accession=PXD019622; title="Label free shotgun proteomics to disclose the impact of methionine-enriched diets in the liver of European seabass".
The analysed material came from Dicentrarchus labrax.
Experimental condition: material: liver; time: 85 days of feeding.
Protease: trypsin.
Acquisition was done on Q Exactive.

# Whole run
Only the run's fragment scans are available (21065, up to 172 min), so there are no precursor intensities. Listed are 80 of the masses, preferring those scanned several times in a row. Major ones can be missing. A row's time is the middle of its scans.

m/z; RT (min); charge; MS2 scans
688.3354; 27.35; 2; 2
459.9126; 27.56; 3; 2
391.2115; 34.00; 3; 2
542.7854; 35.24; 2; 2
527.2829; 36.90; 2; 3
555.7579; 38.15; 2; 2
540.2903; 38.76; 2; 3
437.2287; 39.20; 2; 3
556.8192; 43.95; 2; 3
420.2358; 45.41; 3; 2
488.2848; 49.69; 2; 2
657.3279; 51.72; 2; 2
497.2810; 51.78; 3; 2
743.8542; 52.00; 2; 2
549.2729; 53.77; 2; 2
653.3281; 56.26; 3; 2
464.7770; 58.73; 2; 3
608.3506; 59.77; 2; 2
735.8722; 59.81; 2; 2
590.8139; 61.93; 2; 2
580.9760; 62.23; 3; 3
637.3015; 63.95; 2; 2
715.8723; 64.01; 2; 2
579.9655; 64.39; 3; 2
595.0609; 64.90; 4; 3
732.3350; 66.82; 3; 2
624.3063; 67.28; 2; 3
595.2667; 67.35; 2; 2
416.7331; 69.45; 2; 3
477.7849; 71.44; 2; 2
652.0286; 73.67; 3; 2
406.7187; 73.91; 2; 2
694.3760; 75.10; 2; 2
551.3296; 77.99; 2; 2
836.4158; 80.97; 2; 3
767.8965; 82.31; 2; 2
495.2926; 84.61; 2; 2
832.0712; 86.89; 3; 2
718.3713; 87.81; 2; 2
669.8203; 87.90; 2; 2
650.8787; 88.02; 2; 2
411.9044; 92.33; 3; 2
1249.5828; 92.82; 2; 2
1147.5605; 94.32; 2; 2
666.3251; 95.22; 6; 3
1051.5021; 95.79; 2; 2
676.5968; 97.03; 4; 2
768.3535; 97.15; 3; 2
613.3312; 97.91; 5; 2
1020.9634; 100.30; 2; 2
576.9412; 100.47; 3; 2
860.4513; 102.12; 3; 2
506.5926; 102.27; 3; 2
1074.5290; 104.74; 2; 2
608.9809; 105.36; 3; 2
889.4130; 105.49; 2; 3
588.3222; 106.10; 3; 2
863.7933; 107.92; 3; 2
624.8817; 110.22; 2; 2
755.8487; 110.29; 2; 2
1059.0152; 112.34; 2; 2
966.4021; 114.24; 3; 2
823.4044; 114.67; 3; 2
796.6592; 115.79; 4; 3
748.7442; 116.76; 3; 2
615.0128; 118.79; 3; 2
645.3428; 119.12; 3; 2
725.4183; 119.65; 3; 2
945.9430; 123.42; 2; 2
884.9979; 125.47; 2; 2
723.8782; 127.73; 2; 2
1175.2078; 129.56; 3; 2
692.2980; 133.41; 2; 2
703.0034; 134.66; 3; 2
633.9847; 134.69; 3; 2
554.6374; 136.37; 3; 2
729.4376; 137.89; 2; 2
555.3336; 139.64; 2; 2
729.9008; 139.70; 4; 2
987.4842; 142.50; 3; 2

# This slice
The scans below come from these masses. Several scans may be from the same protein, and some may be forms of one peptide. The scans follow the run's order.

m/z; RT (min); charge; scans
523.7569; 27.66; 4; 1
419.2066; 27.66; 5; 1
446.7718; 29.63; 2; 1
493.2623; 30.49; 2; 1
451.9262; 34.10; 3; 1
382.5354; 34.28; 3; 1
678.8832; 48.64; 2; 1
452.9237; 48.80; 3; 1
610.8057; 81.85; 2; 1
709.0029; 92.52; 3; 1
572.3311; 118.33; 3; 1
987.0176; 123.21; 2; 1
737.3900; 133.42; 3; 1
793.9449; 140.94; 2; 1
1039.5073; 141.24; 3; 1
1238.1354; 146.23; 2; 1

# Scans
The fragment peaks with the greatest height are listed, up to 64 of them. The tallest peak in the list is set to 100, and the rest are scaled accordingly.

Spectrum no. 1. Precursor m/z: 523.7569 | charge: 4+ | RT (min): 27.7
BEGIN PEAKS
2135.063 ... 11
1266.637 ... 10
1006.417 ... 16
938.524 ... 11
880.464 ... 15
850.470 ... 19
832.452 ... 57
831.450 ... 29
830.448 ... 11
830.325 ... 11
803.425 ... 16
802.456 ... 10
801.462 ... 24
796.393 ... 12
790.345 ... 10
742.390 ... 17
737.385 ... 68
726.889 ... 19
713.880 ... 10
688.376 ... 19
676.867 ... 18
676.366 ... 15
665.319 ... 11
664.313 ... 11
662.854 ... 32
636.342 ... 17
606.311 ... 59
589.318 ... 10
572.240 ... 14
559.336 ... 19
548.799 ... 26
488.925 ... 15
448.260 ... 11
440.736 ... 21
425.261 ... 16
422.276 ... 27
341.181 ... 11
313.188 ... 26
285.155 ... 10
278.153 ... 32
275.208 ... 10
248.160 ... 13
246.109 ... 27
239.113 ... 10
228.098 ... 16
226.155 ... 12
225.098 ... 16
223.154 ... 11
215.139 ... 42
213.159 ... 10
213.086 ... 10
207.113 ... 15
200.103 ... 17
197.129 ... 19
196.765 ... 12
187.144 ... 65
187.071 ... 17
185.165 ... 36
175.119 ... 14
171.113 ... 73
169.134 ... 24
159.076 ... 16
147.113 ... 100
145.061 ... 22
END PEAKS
ID: VAVNTHC(+57.02)HADHITSTGLMK (prob. 90%)
Ion assignments: y1+ at 147.113; b2+ at 171.113; int(STG-H2O) at 228.098; int(STG) at 246.109; y2+ at 278.153; int(AVN) at 285.155; y4+ at 448.260; y6+ at 636.342; y7+ at 737.385; y8-H2O+ at 832.452; y8+ at 850.470

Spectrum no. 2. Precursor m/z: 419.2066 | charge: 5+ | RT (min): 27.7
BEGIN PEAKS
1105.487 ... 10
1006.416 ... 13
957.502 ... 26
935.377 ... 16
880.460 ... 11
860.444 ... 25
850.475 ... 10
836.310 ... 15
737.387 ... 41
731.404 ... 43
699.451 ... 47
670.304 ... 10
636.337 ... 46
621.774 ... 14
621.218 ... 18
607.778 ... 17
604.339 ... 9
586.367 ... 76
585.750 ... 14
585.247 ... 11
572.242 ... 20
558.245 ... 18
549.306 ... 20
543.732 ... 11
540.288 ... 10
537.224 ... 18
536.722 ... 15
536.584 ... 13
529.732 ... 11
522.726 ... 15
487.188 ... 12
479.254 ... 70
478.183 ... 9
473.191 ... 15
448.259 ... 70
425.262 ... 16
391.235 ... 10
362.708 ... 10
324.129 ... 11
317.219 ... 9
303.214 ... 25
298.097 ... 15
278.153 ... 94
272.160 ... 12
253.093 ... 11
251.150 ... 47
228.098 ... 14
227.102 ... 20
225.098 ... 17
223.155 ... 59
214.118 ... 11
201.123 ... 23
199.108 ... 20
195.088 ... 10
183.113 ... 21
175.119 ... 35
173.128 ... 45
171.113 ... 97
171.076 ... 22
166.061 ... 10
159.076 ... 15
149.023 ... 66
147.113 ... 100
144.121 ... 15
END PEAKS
Same neutral mass as scan 1, in a different charge state and at about the same time. The peaks in common include that scan's b2+, y1+, y2+, y4+, y6+, y7+ and y8+.
ID: VAVNTHC(+57.02)HADHITSTGLMK (prob. 99%)
Ion assignments: y1+ at 147.113; b2+ at 171.113; int(TGL) at 272.160; y2+ at 278.153; int(HAD) at 324.129; y3+ at 391.235; y4+ at 448.259; y14+++ at 536.584; y5+ at 549.306; b11++ at 621.774; y6+ at 636.337; y7+ at 737.387; y8+ at 850.475; b10+ at 1105.487

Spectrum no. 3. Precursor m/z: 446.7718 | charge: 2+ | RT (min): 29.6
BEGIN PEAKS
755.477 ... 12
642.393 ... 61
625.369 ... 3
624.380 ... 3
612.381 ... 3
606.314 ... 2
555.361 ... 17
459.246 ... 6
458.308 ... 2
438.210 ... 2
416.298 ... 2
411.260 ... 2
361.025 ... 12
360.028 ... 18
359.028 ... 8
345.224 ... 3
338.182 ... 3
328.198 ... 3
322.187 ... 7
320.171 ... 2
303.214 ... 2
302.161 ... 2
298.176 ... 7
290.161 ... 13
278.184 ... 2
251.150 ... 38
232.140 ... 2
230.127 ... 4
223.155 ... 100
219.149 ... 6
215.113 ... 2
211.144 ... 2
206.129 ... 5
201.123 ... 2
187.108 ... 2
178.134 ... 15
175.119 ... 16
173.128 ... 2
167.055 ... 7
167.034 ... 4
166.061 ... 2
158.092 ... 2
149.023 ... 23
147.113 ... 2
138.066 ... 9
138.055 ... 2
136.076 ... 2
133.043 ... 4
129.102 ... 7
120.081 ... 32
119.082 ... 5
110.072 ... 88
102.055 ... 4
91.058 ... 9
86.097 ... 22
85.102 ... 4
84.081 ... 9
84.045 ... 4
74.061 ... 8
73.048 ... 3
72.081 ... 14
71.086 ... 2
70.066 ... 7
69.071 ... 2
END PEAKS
ID: HISPLIGR (prob. 99%)
Ion assignments: immonium P at 70.066; immonium L/I at 86.097; immonium H at 110.072; y1-NH3+ at 158.092; int(IS-CO) at 173.128; y1+ at 175.119; int(IS) at 201.123; int(PL) at 211.144; y2-NH3+ at 215.113; a2+ at 223.155; y2+ at 232.140; b2+ at 251.150; y5++ at 278.184; int(ISP) at 298.176; b3-H2O+ at 320.171; y3-NH3+ at 328.198; b3+ at 338.182; y3+ at 345.224; int(ISPL) at 411.260; y4+ at 458.308; y5+ at 555.361; y6-H2O+ at 624.380; y6-NH3+ at 625.369; y6+ at 642.393; y7+ at 755.477

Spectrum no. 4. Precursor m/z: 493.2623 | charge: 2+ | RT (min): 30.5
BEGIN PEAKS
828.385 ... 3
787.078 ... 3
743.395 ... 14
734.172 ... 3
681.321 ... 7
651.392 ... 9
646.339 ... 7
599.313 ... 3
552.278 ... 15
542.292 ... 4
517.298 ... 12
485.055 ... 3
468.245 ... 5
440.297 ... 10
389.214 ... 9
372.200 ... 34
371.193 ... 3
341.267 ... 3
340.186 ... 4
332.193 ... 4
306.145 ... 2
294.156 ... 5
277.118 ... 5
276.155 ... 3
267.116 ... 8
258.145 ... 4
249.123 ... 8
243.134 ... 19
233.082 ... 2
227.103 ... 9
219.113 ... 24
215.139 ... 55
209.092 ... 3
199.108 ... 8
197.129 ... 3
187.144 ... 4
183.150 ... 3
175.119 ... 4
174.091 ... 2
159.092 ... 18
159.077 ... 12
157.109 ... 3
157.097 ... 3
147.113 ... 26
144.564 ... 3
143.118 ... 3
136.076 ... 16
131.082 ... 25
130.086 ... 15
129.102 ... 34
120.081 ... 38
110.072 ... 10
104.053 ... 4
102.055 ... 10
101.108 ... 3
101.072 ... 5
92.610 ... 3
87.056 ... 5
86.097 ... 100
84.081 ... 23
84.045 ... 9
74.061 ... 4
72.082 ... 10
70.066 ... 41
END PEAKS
ID: LEPELQEK (prob. 98%)
Ion assignments: immonium P at 70.066; immonium E-H2O at 84.045; immonium K-NH3 at 84.081; immonium L/I at 86.097; immonium Q at 101.072; immonium K at 101.108; immonium E at 102.055; y1-H2O+ at 129.102; y1-NH3+ at 130.086; y1+ at 147.113; int(EP-CO) at 199.108; int(EP-H2O) at 209.092; a2+ at 215.139; int(EP) at 227.103; b2+ at 243.134; y2-H2O+ at 258.145; y2+ at 276.155; b3+ at 340.186; int(ELQ) at 371.193; y6++ at 372.200; int(PELQ) at 468.245; y4+ at 517.298; y5+ at 646.339; y6+ at 743.395
Further peaks fit a co-eluting peptide: SAFEYGGQK (2+, m/z 493.73): b2+ at 159.077; b3+ at 306.145; y3+ at 332.193; y4+ at 389.214; y5+ at 552.278; y6+ at 681.321; y7+ at 828.385

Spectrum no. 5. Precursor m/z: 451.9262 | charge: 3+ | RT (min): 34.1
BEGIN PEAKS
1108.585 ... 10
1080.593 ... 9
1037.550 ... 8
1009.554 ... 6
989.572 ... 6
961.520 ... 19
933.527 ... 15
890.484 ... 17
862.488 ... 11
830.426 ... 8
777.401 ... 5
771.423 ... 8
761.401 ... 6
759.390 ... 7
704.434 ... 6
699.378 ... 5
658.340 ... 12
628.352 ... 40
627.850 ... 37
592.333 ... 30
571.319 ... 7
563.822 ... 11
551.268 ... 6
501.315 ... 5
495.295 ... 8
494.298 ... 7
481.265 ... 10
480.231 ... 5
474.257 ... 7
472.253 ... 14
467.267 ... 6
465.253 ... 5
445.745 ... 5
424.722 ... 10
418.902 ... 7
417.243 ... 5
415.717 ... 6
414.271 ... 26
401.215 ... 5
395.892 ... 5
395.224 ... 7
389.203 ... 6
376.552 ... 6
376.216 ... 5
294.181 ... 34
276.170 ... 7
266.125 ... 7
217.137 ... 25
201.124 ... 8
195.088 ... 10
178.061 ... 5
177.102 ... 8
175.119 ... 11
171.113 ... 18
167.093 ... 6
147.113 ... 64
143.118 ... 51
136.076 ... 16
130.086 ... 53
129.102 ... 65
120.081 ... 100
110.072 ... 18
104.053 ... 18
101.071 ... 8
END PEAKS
ID: VAGHERPISLFK (prob. 99%)
Ion assignments: immonium H at 110.072; immonium F at 120.081; y1-H2O+ at 129.102; y1-NH3+ at 130.086; a2+ at 143.118; y1+ at 147.113; int(GH-CO) at 167.093; b2+ at 171.113; int(GH) at 195.088; int(IS) at 201.124; int(AGH) at 266.125; y2-H2O+ at 276.170; y2+ at 294.181; y9+++ at 376.216; y9+++ isotope at 376.552; y10+++ at 395.224; y11+++ at 418.902; b9-H2O++ at 465.253; b9++ at 474.257; int(GHER) at 480.231; y4+ at 494.298; y8++ at 495.295; y9++ at 563.822; y10++ at 592.333; y11++ at 627.850; y11++ isotope at 628.352; y6+ at 704.434; y8+ at 989.572

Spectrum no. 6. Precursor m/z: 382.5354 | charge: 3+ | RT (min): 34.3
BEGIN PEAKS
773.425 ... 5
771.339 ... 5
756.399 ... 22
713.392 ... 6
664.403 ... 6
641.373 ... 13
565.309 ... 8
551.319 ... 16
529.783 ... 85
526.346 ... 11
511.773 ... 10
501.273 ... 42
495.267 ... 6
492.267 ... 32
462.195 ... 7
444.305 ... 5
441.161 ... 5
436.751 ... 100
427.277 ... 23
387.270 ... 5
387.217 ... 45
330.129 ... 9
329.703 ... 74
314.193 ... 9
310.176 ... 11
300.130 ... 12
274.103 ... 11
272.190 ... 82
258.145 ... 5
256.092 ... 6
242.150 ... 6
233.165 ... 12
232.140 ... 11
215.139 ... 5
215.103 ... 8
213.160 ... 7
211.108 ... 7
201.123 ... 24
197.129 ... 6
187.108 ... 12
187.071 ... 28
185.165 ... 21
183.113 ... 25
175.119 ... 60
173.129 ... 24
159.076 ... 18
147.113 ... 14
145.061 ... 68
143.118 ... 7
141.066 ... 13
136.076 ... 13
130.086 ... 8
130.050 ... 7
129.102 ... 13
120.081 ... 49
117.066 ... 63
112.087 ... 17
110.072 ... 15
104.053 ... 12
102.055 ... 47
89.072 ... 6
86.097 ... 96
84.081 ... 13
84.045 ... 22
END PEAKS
ID: SGKEPKEASGR (prob. 75%) / SGEKPKEASGR (prob. 15%)
Ion assignments (best match): immonium E-H2O at 84.045; immonium K-NH3 at 84.081; immonium E at 102.055; immonium R-NH3 at 112.087; a2+ at 117.066; b2+ at 145.061; y1+ at 175.119; y2+ at 232.140; y9-H2O++ at 492.267; y9++ at 501.273; y10++ at 529.783

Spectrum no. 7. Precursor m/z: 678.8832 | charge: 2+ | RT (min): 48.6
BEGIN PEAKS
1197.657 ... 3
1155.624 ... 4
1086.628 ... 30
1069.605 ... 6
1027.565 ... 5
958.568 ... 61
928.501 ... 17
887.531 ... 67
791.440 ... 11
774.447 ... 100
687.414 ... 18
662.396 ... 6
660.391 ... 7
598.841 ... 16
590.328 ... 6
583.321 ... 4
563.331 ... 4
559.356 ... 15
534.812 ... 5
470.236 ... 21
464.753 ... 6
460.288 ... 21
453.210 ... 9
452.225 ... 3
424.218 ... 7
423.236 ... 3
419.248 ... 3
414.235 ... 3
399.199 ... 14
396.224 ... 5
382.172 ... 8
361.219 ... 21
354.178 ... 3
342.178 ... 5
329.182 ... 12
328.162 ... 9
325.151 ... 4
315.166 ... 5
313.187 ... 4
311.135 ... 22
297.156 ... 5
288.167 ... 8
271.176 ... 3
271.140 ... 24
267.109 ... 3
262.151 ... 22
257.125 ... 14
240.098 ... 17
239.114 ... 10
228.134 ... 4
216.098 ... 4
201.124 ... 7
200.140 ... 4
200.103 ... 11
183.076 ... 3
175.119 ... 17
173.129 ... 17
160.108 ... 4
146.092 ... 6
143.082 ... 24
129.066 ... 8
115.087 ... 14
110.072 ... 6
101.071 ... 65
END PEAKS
ID: AAQQAISQVVVSR (prob. 99%)
Ion assignments: immonium Q at 101.071; a2+ at 115.087; b2+ at 143.082; int(IS-CO) at 173.129; y1+ at 175.119; int(AQ) at 200.103; int(QV-CO) at 200.140; int(IS) at 201.124; int(SQ) at 216.098; int(QV) at 228.134; int(QQ) at 257.125; y2+ at 262.151; b3+ at 271.140; int(SQV-H2O) at 297.156; int(QAI) at 313.187; int(SQV) at 315.166; int(AQQ) at 328.162; int(ISQ) at 329.182; y3+ at 361.219; b4-NH3+ at 382.172; b4+ at 399.199; int(SQVV) at 414.235; b5-H2O+ at 452.225; b5-NH3+ at 453.210; y4+ at 460.288; b5+ at 470.236; y10-H2O++ at 534.812; y5+ at 559.356; b6+ at 583.321; y11-H2O++ at 598.841; y6+ at 687.414; y7+ at 774.447; y8+ at 887.531; y9+ at 958.568; y10-NH3+ at 1069.605; y10+ at 1086.628; y11-NH3+ at 1197.657

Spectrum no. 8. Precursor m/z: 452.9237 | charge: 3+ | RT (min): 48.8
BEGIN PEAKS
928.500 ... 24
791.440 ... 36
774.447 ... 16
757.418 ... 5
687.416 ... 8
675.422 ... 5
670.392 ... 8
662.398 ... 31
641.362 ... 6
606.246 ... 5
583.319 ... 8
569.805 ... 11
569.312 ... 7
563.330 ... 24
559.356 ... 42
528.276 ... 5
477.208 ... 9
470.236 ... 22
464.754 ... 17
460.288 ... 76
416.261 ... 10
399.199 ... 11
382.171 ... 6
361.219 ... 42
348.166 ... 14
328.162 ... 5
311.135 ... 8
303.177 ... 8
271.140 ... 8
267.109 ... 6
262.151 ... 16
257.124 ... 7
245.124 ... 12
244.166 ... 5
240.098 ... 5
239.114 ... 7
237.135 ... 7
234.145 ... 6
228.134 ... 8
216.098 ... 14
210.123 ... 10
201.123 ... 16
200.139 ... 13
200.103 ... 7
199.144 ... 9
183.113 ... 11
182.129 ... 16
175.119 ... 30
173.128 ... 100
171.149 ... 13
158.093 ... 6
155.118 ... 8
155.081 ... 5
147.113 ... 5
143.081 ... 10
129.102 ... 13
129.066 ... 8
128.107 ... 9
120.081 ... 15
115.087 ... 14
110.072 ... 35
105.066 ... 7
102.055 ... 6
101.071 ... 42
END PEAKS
The same neutral mass as scan 7, at another charge and at about the same time. The peaks in common include scan 7's b6+, y1+, y2+, y3+, y4+, y5+, y6+ and y7+.
ID: AAQQAISQVVVSR (prob. 99%)
Ion assignments: immonium Q at 101.071; a2+ at 115.087; b2+ at 143.081; y1-NH3+ at 158.093; y1+ at 175.119; y2-NH3+ at 245.124; y2+ at 262.151; b3+ at 271.140; int(AQQ) at 328.162; y3+ at 361.219; b4-NH3+ at 382.171; b4+ at 399.199; y4+ at 460.288; b5+ at 470.236; y5+ at 559.356; b6+ at 583.319; y6-NH3+ at 670.392; y6+ at 687.416; y7-NH3+ at 757.418; y7+ at 774.447

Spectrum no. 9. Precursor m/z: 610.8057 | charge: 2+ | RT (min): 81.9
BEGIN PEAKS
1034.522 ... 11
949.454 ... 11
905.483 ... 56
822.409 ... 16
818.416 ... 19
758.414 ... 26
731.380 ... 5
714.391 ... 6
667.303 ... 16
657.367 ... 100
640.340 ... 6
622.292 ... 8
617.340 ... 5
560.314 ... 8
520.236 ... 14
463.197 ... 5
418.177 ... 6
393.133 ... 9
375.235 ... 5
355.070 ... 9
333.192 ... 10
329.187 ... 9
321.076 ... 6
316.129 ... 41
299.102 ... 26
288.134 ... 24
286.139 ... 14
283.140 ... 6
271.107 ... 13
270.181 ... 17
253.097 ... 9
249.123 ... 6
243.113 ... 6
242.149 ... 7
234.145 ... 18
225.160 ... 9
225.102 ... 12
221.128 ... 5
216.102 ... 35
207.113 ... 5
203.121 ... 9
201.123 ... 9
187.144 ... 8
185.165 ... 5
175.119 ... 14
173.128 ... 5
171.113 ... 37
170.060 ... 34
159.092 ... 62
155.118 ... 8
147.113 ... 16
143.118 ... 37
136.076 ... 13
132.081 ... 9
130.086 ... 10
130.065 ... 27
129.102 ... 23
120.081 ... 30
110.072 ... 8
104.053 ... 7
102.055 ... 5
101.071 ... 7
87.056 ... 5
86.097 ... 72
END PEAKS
ID: WEFTPGQSLR (prob. 99%)
Ion assignments: immonium L/I at 86.097; immonium Q at 101.071; immonium E at 102.055; immonium F at 120.081; immonium W at 159.092; int(SL-CO) at 173.128; y1+ at 175.119; int(SL) at 201.123; int(FT-CO) at 221.128; int(FT) at 249.123; int(PGQ) at 283.140; a2+ at 288.134; b2+ at 316.129; y6++ at 329.187; y3+ at 375.235; b3+ at 463.197; y5+ at 560.314; y6-NH3+ at 640.340; y6+ at 657.367; y7+ at 758.414; y8+ at 905.483; y9+ at 1034.522

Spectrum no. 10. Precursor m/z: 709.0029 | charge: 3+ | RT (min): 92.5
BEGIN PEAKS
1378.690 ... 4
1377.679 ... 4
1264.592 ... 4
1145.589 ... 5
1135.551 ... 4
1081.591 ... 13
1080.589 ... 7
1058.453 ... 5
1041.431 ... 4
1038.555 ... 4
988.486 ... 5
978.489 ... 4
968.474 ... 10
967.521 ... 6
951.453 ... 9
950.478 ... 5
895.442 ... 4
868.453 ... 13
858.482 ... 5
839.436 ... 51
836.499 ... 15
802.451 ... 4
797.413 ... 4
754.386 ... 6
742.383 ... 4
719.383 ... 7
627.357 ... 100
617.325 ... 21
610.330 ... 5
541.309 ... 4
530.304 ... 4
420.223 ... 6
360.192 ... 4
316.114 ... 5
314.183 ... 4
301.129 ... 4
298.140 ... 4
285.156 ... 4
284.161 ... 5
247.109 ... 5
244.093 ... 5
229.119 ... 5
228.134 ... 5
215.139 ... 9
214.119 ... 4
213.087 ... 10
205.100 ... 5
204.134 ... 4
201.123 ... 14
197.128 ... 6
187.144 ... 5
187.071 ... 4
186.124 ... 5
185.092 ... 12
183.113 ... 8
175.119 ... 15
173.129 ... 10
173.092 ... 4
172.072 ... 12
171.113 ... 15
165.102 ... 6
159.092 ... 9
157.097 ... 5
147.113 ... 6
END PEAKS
ID: VTTMDAELEFSFHPNTTGK (prob. 99%)
Ion assignments: y1+ at 147.113; a2+ at 173.129; b2-H2O+ at 183.113; y2-H2O+ at 186.124; b2+ at 201.123; y2+ at 204.134; b3-H2O+ at 284.161; y6+ at 617.325; y7+ at 754.386; y9+ at 988.486; y10+ at 1135.551; y11+ at 1264.592; y12+ at 1377.679; y12+ isotope at 1378.690

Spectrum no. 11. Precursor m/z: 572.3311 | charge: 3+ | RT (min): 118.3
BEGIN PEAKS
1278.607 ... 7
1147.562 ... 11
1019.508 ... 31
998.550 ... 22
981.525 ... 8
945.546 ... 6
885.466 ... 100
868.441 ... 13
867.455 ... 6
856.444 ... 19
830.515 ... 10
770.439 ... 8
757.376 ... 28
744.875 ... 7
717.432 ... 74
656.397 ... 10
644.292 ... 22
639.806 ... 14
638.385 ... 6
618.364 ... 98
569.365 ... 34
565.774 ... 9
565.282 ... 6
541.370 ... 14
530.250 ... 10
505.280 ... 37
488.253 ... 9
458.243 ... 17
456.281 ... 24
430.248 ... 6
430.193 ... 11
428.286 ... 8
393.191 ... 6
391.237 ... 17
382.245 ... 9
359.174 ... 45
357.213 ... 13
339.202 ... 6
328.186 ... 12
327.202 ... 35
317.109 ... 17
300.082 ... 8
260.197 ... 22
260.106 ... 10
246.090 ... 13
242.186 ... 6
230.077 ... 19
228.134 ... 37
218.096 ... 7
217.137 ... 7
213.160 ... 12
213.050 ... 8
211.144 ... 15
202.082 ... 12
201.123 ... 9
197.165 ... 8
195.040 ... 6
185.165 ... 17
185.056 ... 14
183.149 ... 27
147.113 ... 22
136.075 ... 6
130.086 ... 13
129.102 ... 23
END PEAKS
ID: KLDVLSNDLVINMIK (prob. 99%)
Ion assignments: y1-H2O+ at 129.102; y1-NH3+ at 130.086; y1+ at 147.113; int(VL-CO) at 185.165; int(LS) at 201.123; int(SN) at 202.082; int(VL) at 213.160; int(NM-CO) at 218.096; int(IN) at 228.134; int(ND) at 230.077; b2+ at 242.186; int(NM) at 246.090; y2+ at 260.197; int(SND) at 317.109; int(VIN) at 327.202; int(LDV) at 328.186; b3-H2O+ at 339.202; b3+ at 357.213; int(INM) at 359.174; y3+ at 391.237; a4+ at 428.286; int(LSND) at 430.193; b4+ at 456.281; int(VINM) at 458.243; y4-NH3+ at 488.253; y4+ at 505.280; a5+ at 541.370; b5+ at 569.365; y5+ at 618.364; b6-H2O+ at 638.385; b6+ at 656.397; y6+ at 717.432; b7+ at 770.439; y7+ at 830.515; b8-H2O+ at 867.455; b8-NH3+ at 868.441; b8+ at 885.466; y8+ at 945.546; b9-NH3+ at 981.525; b9+ at 998.550

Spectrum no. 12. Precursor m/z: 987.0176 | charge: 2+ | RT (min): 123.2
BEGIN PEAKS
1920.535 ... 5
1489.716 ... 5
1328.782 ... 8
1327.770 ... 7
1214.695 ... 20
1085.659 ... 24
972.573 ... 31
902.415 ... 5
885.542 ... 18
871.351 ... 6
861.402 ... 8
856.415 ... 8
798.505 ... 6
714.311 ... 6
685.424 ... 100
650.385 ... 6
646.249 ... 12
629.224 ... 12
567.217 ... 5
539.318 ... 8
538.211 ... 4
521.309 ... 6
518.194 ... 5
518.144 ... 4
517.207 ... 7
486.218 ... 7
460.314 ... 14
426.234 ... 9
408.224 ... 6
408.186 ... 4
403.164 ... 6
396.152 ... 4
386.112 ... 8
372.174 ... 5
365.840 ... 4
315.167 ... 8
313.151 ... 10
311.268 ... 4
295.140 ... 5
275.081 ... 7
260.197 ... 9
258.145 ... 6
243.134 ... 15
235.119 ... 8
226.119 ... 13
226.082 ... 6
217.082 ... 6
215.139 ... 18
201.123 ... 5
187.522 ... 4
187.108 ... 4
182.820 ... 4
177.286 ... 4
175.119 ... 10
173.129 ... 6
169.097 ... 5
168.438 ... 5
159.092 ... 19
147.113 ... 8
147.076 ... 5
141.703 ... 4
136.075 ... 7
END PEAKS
ID: LEENC(+57.02)LELSSIPQSILK (prob. 99%)
Ion assignments: y1+ at 147.113; int(LS-CO) at 173.129; int(LS) at 201.123; a2+ at 215.139; int(PQ) at 226.119; b2+ at 243.134; y2+ at 260.197; int(NC(+57.02)) at 275.081; int(PQS-H2O) at 295.140; int(PQS) at 313.151; b3+ at 372.174; int(C(+57.02)LE) at 403.164; int(SIPQ) at 426.234; y4+ at 460.314; b4+ at 486.218; int(ENC(+57.02)L) at 517.207; int(PQSIL) at 539.318; b5-NH3+ at 629.224; b5+ at 646.249; y6+ at 685.424; y7+ at 798.505; b7-NH3+ at 871.351; y8+ at 885.542; y9+ at 972.573; y10+ at 1085.659; y11+ at 1214.695; y12+ at 1327.770; y12+ isotope at 1328.782

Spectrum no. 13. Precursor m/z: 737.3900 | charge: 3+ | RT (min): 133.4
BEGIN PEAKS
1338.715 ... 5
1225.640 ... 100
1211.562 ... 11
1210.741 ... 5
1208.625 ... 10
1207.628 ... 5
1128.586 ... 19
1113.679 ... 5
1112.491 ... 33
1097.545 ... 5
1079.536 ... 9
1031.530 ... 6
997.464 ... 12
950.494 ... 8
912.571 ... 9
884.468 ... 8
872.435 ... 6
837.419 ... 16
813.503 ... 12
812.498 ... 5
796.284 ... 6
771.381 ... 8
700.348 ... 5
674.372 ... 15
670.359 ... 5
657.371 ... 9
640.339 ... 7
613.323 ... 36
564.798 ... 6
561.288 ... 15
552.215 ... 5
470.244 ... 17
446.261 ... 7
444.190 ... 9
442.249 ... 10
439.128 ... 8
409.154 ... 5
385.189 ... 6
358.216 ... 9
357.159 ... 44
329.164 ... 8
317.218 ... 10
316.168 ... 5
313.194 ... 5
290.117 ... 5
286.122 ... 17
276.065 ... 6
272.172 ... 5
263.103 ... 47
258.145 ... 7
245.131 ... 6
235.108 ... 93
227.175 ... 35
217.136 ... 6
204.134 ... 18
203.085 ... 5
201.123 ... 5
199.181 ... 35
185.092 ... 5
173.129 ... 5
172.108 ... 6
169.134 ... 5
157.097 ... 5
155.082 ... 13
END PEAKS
ID: ILMASPGMAIPPFLMNHLEK (prob. 99%)
Ion assignments: a2+ at 199.181; b2+ at 227.175; y2-H2O+ at 258.145; int(PGM) at 286.122; int(MAS) at 290.117; int(LMA) at 316.168; int(PGMA) at 357.159; b3+ at 358.216; int(PGMAI) at 470.244; y9++ at 564.798; y10++ at 613.323; y5+ at 640.339; b7+ at 670.359; int(PPFLMN) at 700.348; y6+ at 771.381; b9+ at 872.435; y7+ at 884.468; y8+ at 1031.530; y9+ at 1128.586; y10-H2O+ at 1207.628; y10+ at 1225.640; y11+ at 1338.715

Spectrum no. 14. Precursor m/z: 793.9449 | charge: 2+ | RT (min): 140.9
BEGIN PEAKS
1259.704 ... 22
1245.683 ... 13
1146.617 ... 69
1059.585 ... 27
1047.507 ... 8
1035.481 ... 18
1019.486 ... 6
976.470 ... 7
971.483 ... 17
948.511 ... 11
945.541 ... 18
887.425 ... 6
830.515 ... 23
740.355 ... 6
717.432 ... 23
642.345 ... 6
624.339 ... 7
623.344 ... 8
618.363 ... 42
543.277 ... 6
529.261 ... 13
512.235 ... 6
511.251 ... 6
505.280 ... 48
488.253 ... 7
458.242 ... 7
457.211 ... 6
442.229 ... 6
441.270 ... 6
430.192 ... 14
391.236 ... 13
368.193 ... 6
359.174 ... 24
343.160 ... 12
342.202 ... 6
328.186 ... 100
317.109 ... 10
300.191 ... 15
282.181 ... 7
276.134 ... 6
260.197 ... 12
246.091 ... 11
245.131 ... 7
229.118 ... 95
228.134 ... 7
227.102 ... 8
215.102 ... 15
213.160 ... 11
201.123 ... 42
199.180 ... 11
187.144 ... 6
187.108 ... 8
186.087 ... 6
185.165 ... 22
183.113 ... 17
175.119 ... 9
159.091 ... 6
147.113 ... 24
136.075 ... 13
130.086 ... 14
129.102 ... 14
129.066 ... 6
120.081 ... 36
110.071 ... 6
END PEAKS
Against scan 11, the neutral mass is about 128.10 Da lighter. The peaks in common include scan 11's y1+, y2+, y3+, y4+, y5+, y6+, y7+ and y8+. Shifted by that mass: scan 11's b3+ to 229.118 (b2+ here), b4+ to 328.186 (b3+ here), b5+ to 441.270 (b4+ here), b7+ to 642.345 (b6+ here).
ID: LDVLSNDLVINMIK (prob. 99%)
Ion assignments: y1-H2O+ at 129.102; y1-NH3+ at 130.086; y1+ at 147.113; int(VL-CO) at 185.165; int(DV-CO) at 187.108; a2+ at 201.123; int(VL) at 213.160; int(DV) at 215.102; int(IN) at 228.134; b2+ at 229.118; int(MI) at 245.131; int(NM) at 246.091; y2+ at 260.197; a3+ at 300.191; int(SND) at 317.109; b3+ at 328.186; int(NDL) at 343.160; int(INM) at 359.174; y3+ at 391.236; int(LSND) at 430.192; b4+ at 441.270; int(NDLV) at 442.229; int(VINM) at 458.242; y4-NH3+ at 488.253; y4+ at 505.280; y5+ at 618.363; b6-H2O+ at 624.339; b6+ at 642.345; y6+ at 717.432; y7+ at 830.515; y8+ at 945.541; y9+ at 1059.585; y10+ at 1146.617; y11+ at 1259.704

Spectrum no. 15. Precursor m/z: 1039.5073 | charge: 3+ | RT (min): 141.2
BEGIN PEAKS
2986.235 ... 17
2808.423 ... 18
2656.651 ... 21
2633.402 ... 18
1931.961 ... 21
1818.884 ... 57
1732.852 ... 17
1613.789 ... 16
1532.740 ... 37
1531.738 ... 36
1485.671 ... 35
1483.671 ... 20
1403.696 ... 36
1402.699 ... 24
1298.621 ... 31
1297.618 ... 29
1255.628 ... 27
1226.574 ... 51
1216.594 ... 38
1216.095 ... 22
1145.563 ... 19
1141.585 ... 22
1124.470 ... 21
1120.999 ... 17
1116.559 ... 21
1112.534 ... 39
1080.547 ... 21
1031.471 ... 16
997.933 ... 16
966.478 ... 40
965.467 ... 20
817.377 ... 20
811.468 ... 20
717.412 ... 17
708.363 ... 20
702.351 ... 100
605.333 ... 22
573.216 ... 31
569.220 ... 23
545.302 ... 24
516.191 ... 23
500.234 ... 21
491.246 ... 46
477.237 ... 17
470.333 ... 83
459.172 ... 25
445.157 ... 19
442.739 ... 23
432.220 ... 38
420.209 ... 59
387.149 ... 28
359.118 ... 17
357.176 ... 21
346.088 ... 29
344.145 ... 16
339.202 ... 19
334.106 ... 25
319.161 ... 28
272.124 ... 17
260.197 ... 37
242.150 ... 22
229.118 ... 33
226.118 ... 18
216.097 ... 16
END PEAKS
ID: GAIDDDVAEADIISTVEFNHTGELLATGDK (prob. 90%)
Ion assignments: b3+ at 242.150; int(AEA) at 272.124; y3+ at 319.161; int(IDD) at 344.145; int(DDD) at 346.088; b4+ at 357.176; int(AEAD) at 387.149; y4+ at 420.209; int(DDDV) at 445.157; int(IDDD) at 459.172; int(TVEF) at 477.237; y5+ at 491.246; b6-H2O+ at 569.220; y7+ at 717.412; y20++ at 1080.547; y11+ at 1141.585; y23++ at 1216.095; y23++ isotope at 1216.594; y12+ at 1255.628; b13+ at 1298.621; y13+ at 1402.699; y13+ isotope at 1403.696; y14+ at 1531.738; y14+ isotope at 1532.740; y15-NH3+ at 1613.789; y17+ at 1818.884; y18+ at 1931.961

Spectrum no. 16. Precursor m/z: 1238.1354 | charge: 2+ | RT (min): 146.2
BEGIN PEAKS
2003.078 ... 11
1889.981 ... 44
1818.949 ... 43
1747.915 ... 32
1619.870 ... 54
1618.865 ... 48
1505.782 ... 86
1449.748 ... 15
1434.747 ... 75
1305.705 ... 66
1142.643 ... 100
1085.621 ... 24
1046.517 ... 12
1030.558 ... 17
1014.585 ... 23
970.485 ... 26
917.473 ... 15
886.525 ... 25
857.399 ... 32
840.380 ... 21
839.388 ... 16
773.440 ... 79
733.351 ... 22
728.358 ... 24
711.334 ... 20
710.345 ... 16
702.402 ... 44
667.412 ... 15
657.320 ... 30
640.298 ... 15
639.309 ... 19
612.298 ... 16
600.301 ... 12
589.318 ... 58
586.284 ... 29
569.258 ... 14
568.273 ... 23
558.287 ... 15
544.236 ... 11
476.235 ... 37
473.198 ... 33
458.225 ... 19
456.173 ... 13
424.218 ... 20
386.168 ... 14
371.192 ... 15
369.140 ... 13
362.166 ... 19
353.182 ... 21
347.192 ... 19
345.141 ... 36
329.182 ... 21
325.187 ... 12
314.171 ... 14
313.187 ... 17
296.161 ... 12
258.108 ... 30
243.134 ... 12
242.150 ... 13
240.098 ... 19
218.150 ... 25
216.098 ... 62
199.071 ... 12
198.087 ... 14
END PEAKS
ID: SQEQLAAELAEYGAQIALLEEAK (prob. 99%)
Ion assignments: b2-H2O+ at 198.087; b2-NH3+ at 199.071; b2+ at 216.098; y2+ at 218.150; int(QE-H2O) at 240.098; int(QL) at 242.150; int(EL) at 243.134; int(QE) at 258.108; int(AEL-H2O) at 296.161; int(QLA) at 313.187; int(AEL) at 314.171; y3-H2O+ at 329.182; b3+ at 345.141; y3+ at 347.192; int(EQL-H2O) at 353.182; int(EQL) at 371.192; int(QEQ) at 386.168; b4-NH3+ at 456.173; y4-H2O+ at 458.225; b4+ at 473.198; y4+ at 476.235; a5+ at 558.287; b5-H2O+ at 568.273; b5-NH3+ at 569.258; b5+ at 586.284; y5+ at 589.318; b6-H2O+ at 639.309; b6-NH3+ at 640.298; b6+ at 657.320; y6+ at 702.402; b7-H2O+ at 710.345; b7-NH3+ at 711.334; b7+ at 728.358; y7+ at 773.440; b8-H2O+ at 839.388; b8-NH3+ at 840.380; b8+ at 857.399; y8+ at 886.525; b9+ at 970.485; y9+ at 1014.585; y10+ at 1085.621; y11+ at 1142.643; y12+ at 1305.705; y13+ at 1434.747; y14+ at 1505.782; y15+ at 1618.865; y15+ isotope at 1619.870; y16+ at 1747.915; y17+ at 1818.949; y18+ at 1889.981; y19+ at 2003.078

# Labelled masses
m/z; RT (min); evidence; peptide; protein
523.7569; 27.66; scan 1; VAVNTHC(+57.02)HADHITSTGLMK; ethe1
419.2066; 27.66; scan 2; VAVNTHC(+57.02)HADHITSTGLMK; ethe1
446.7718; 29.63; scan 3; HISPLIGR; sfxn1
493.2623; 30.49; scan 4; LEPELQEK; sfxn1
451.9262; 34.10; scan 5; VAGHERPISLFK; Wap65
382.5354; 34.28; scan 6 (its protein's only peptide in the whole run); SGKEPKEASGR (uncertain); ZNF281, if the peptide is right (rests on one peptide)
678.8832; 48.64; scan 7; AAQQAISQVVVSR; sfxn1
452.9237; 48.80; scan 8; AAQQAISQVVVSR; sfxn1
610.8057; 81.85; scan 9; WEFTPGQSLR; a variant or close relative of ATP6V1A
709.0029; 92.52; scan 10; VTTMDAELEFSFHPNTTGK; ezra
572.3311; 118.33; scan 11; KLDVLSNDLVINMIK; fbp1b
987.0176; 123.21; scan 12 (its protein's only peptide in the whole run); LEENC(+57.02)LELSSIPQSILK; lrrc57 (rests on one peptide)
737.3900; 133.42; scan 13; ILMASPGMAIPPFLMNHLEK; sfxn1
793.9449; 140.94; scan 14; LDVLSNDLVINMIK; fbp1b
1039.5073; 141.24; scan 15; GAIDDDVAEADIISTVEFNHTGELLATGDK; a variant or close relative of ppp2r2d
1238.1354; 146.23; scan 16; SQEQLAAELAEYGAQIALLEEAK; ezra

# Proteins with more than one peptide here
- Scans 3, 4, 7, 8 and 13: 4 peptides of Sidoreflexin (sfxn1, A0A8C4H7X4). These scans cover residues 206-213, 256-288 and 333-340 of its 357 residues.
- Scans 10 and 16: 2 peptides of Ezrin a (ezra, A0A8C4NRF9). These scans cover residues 34-52 and 438-460 of its 614 residues.
- Scans 11 and 14: 2 peptides of Fructose-1,6-bisphosphatase 1 (fbp1b, A0A8C4GRA8). These scans cover residues 73-87 of its 337 residues.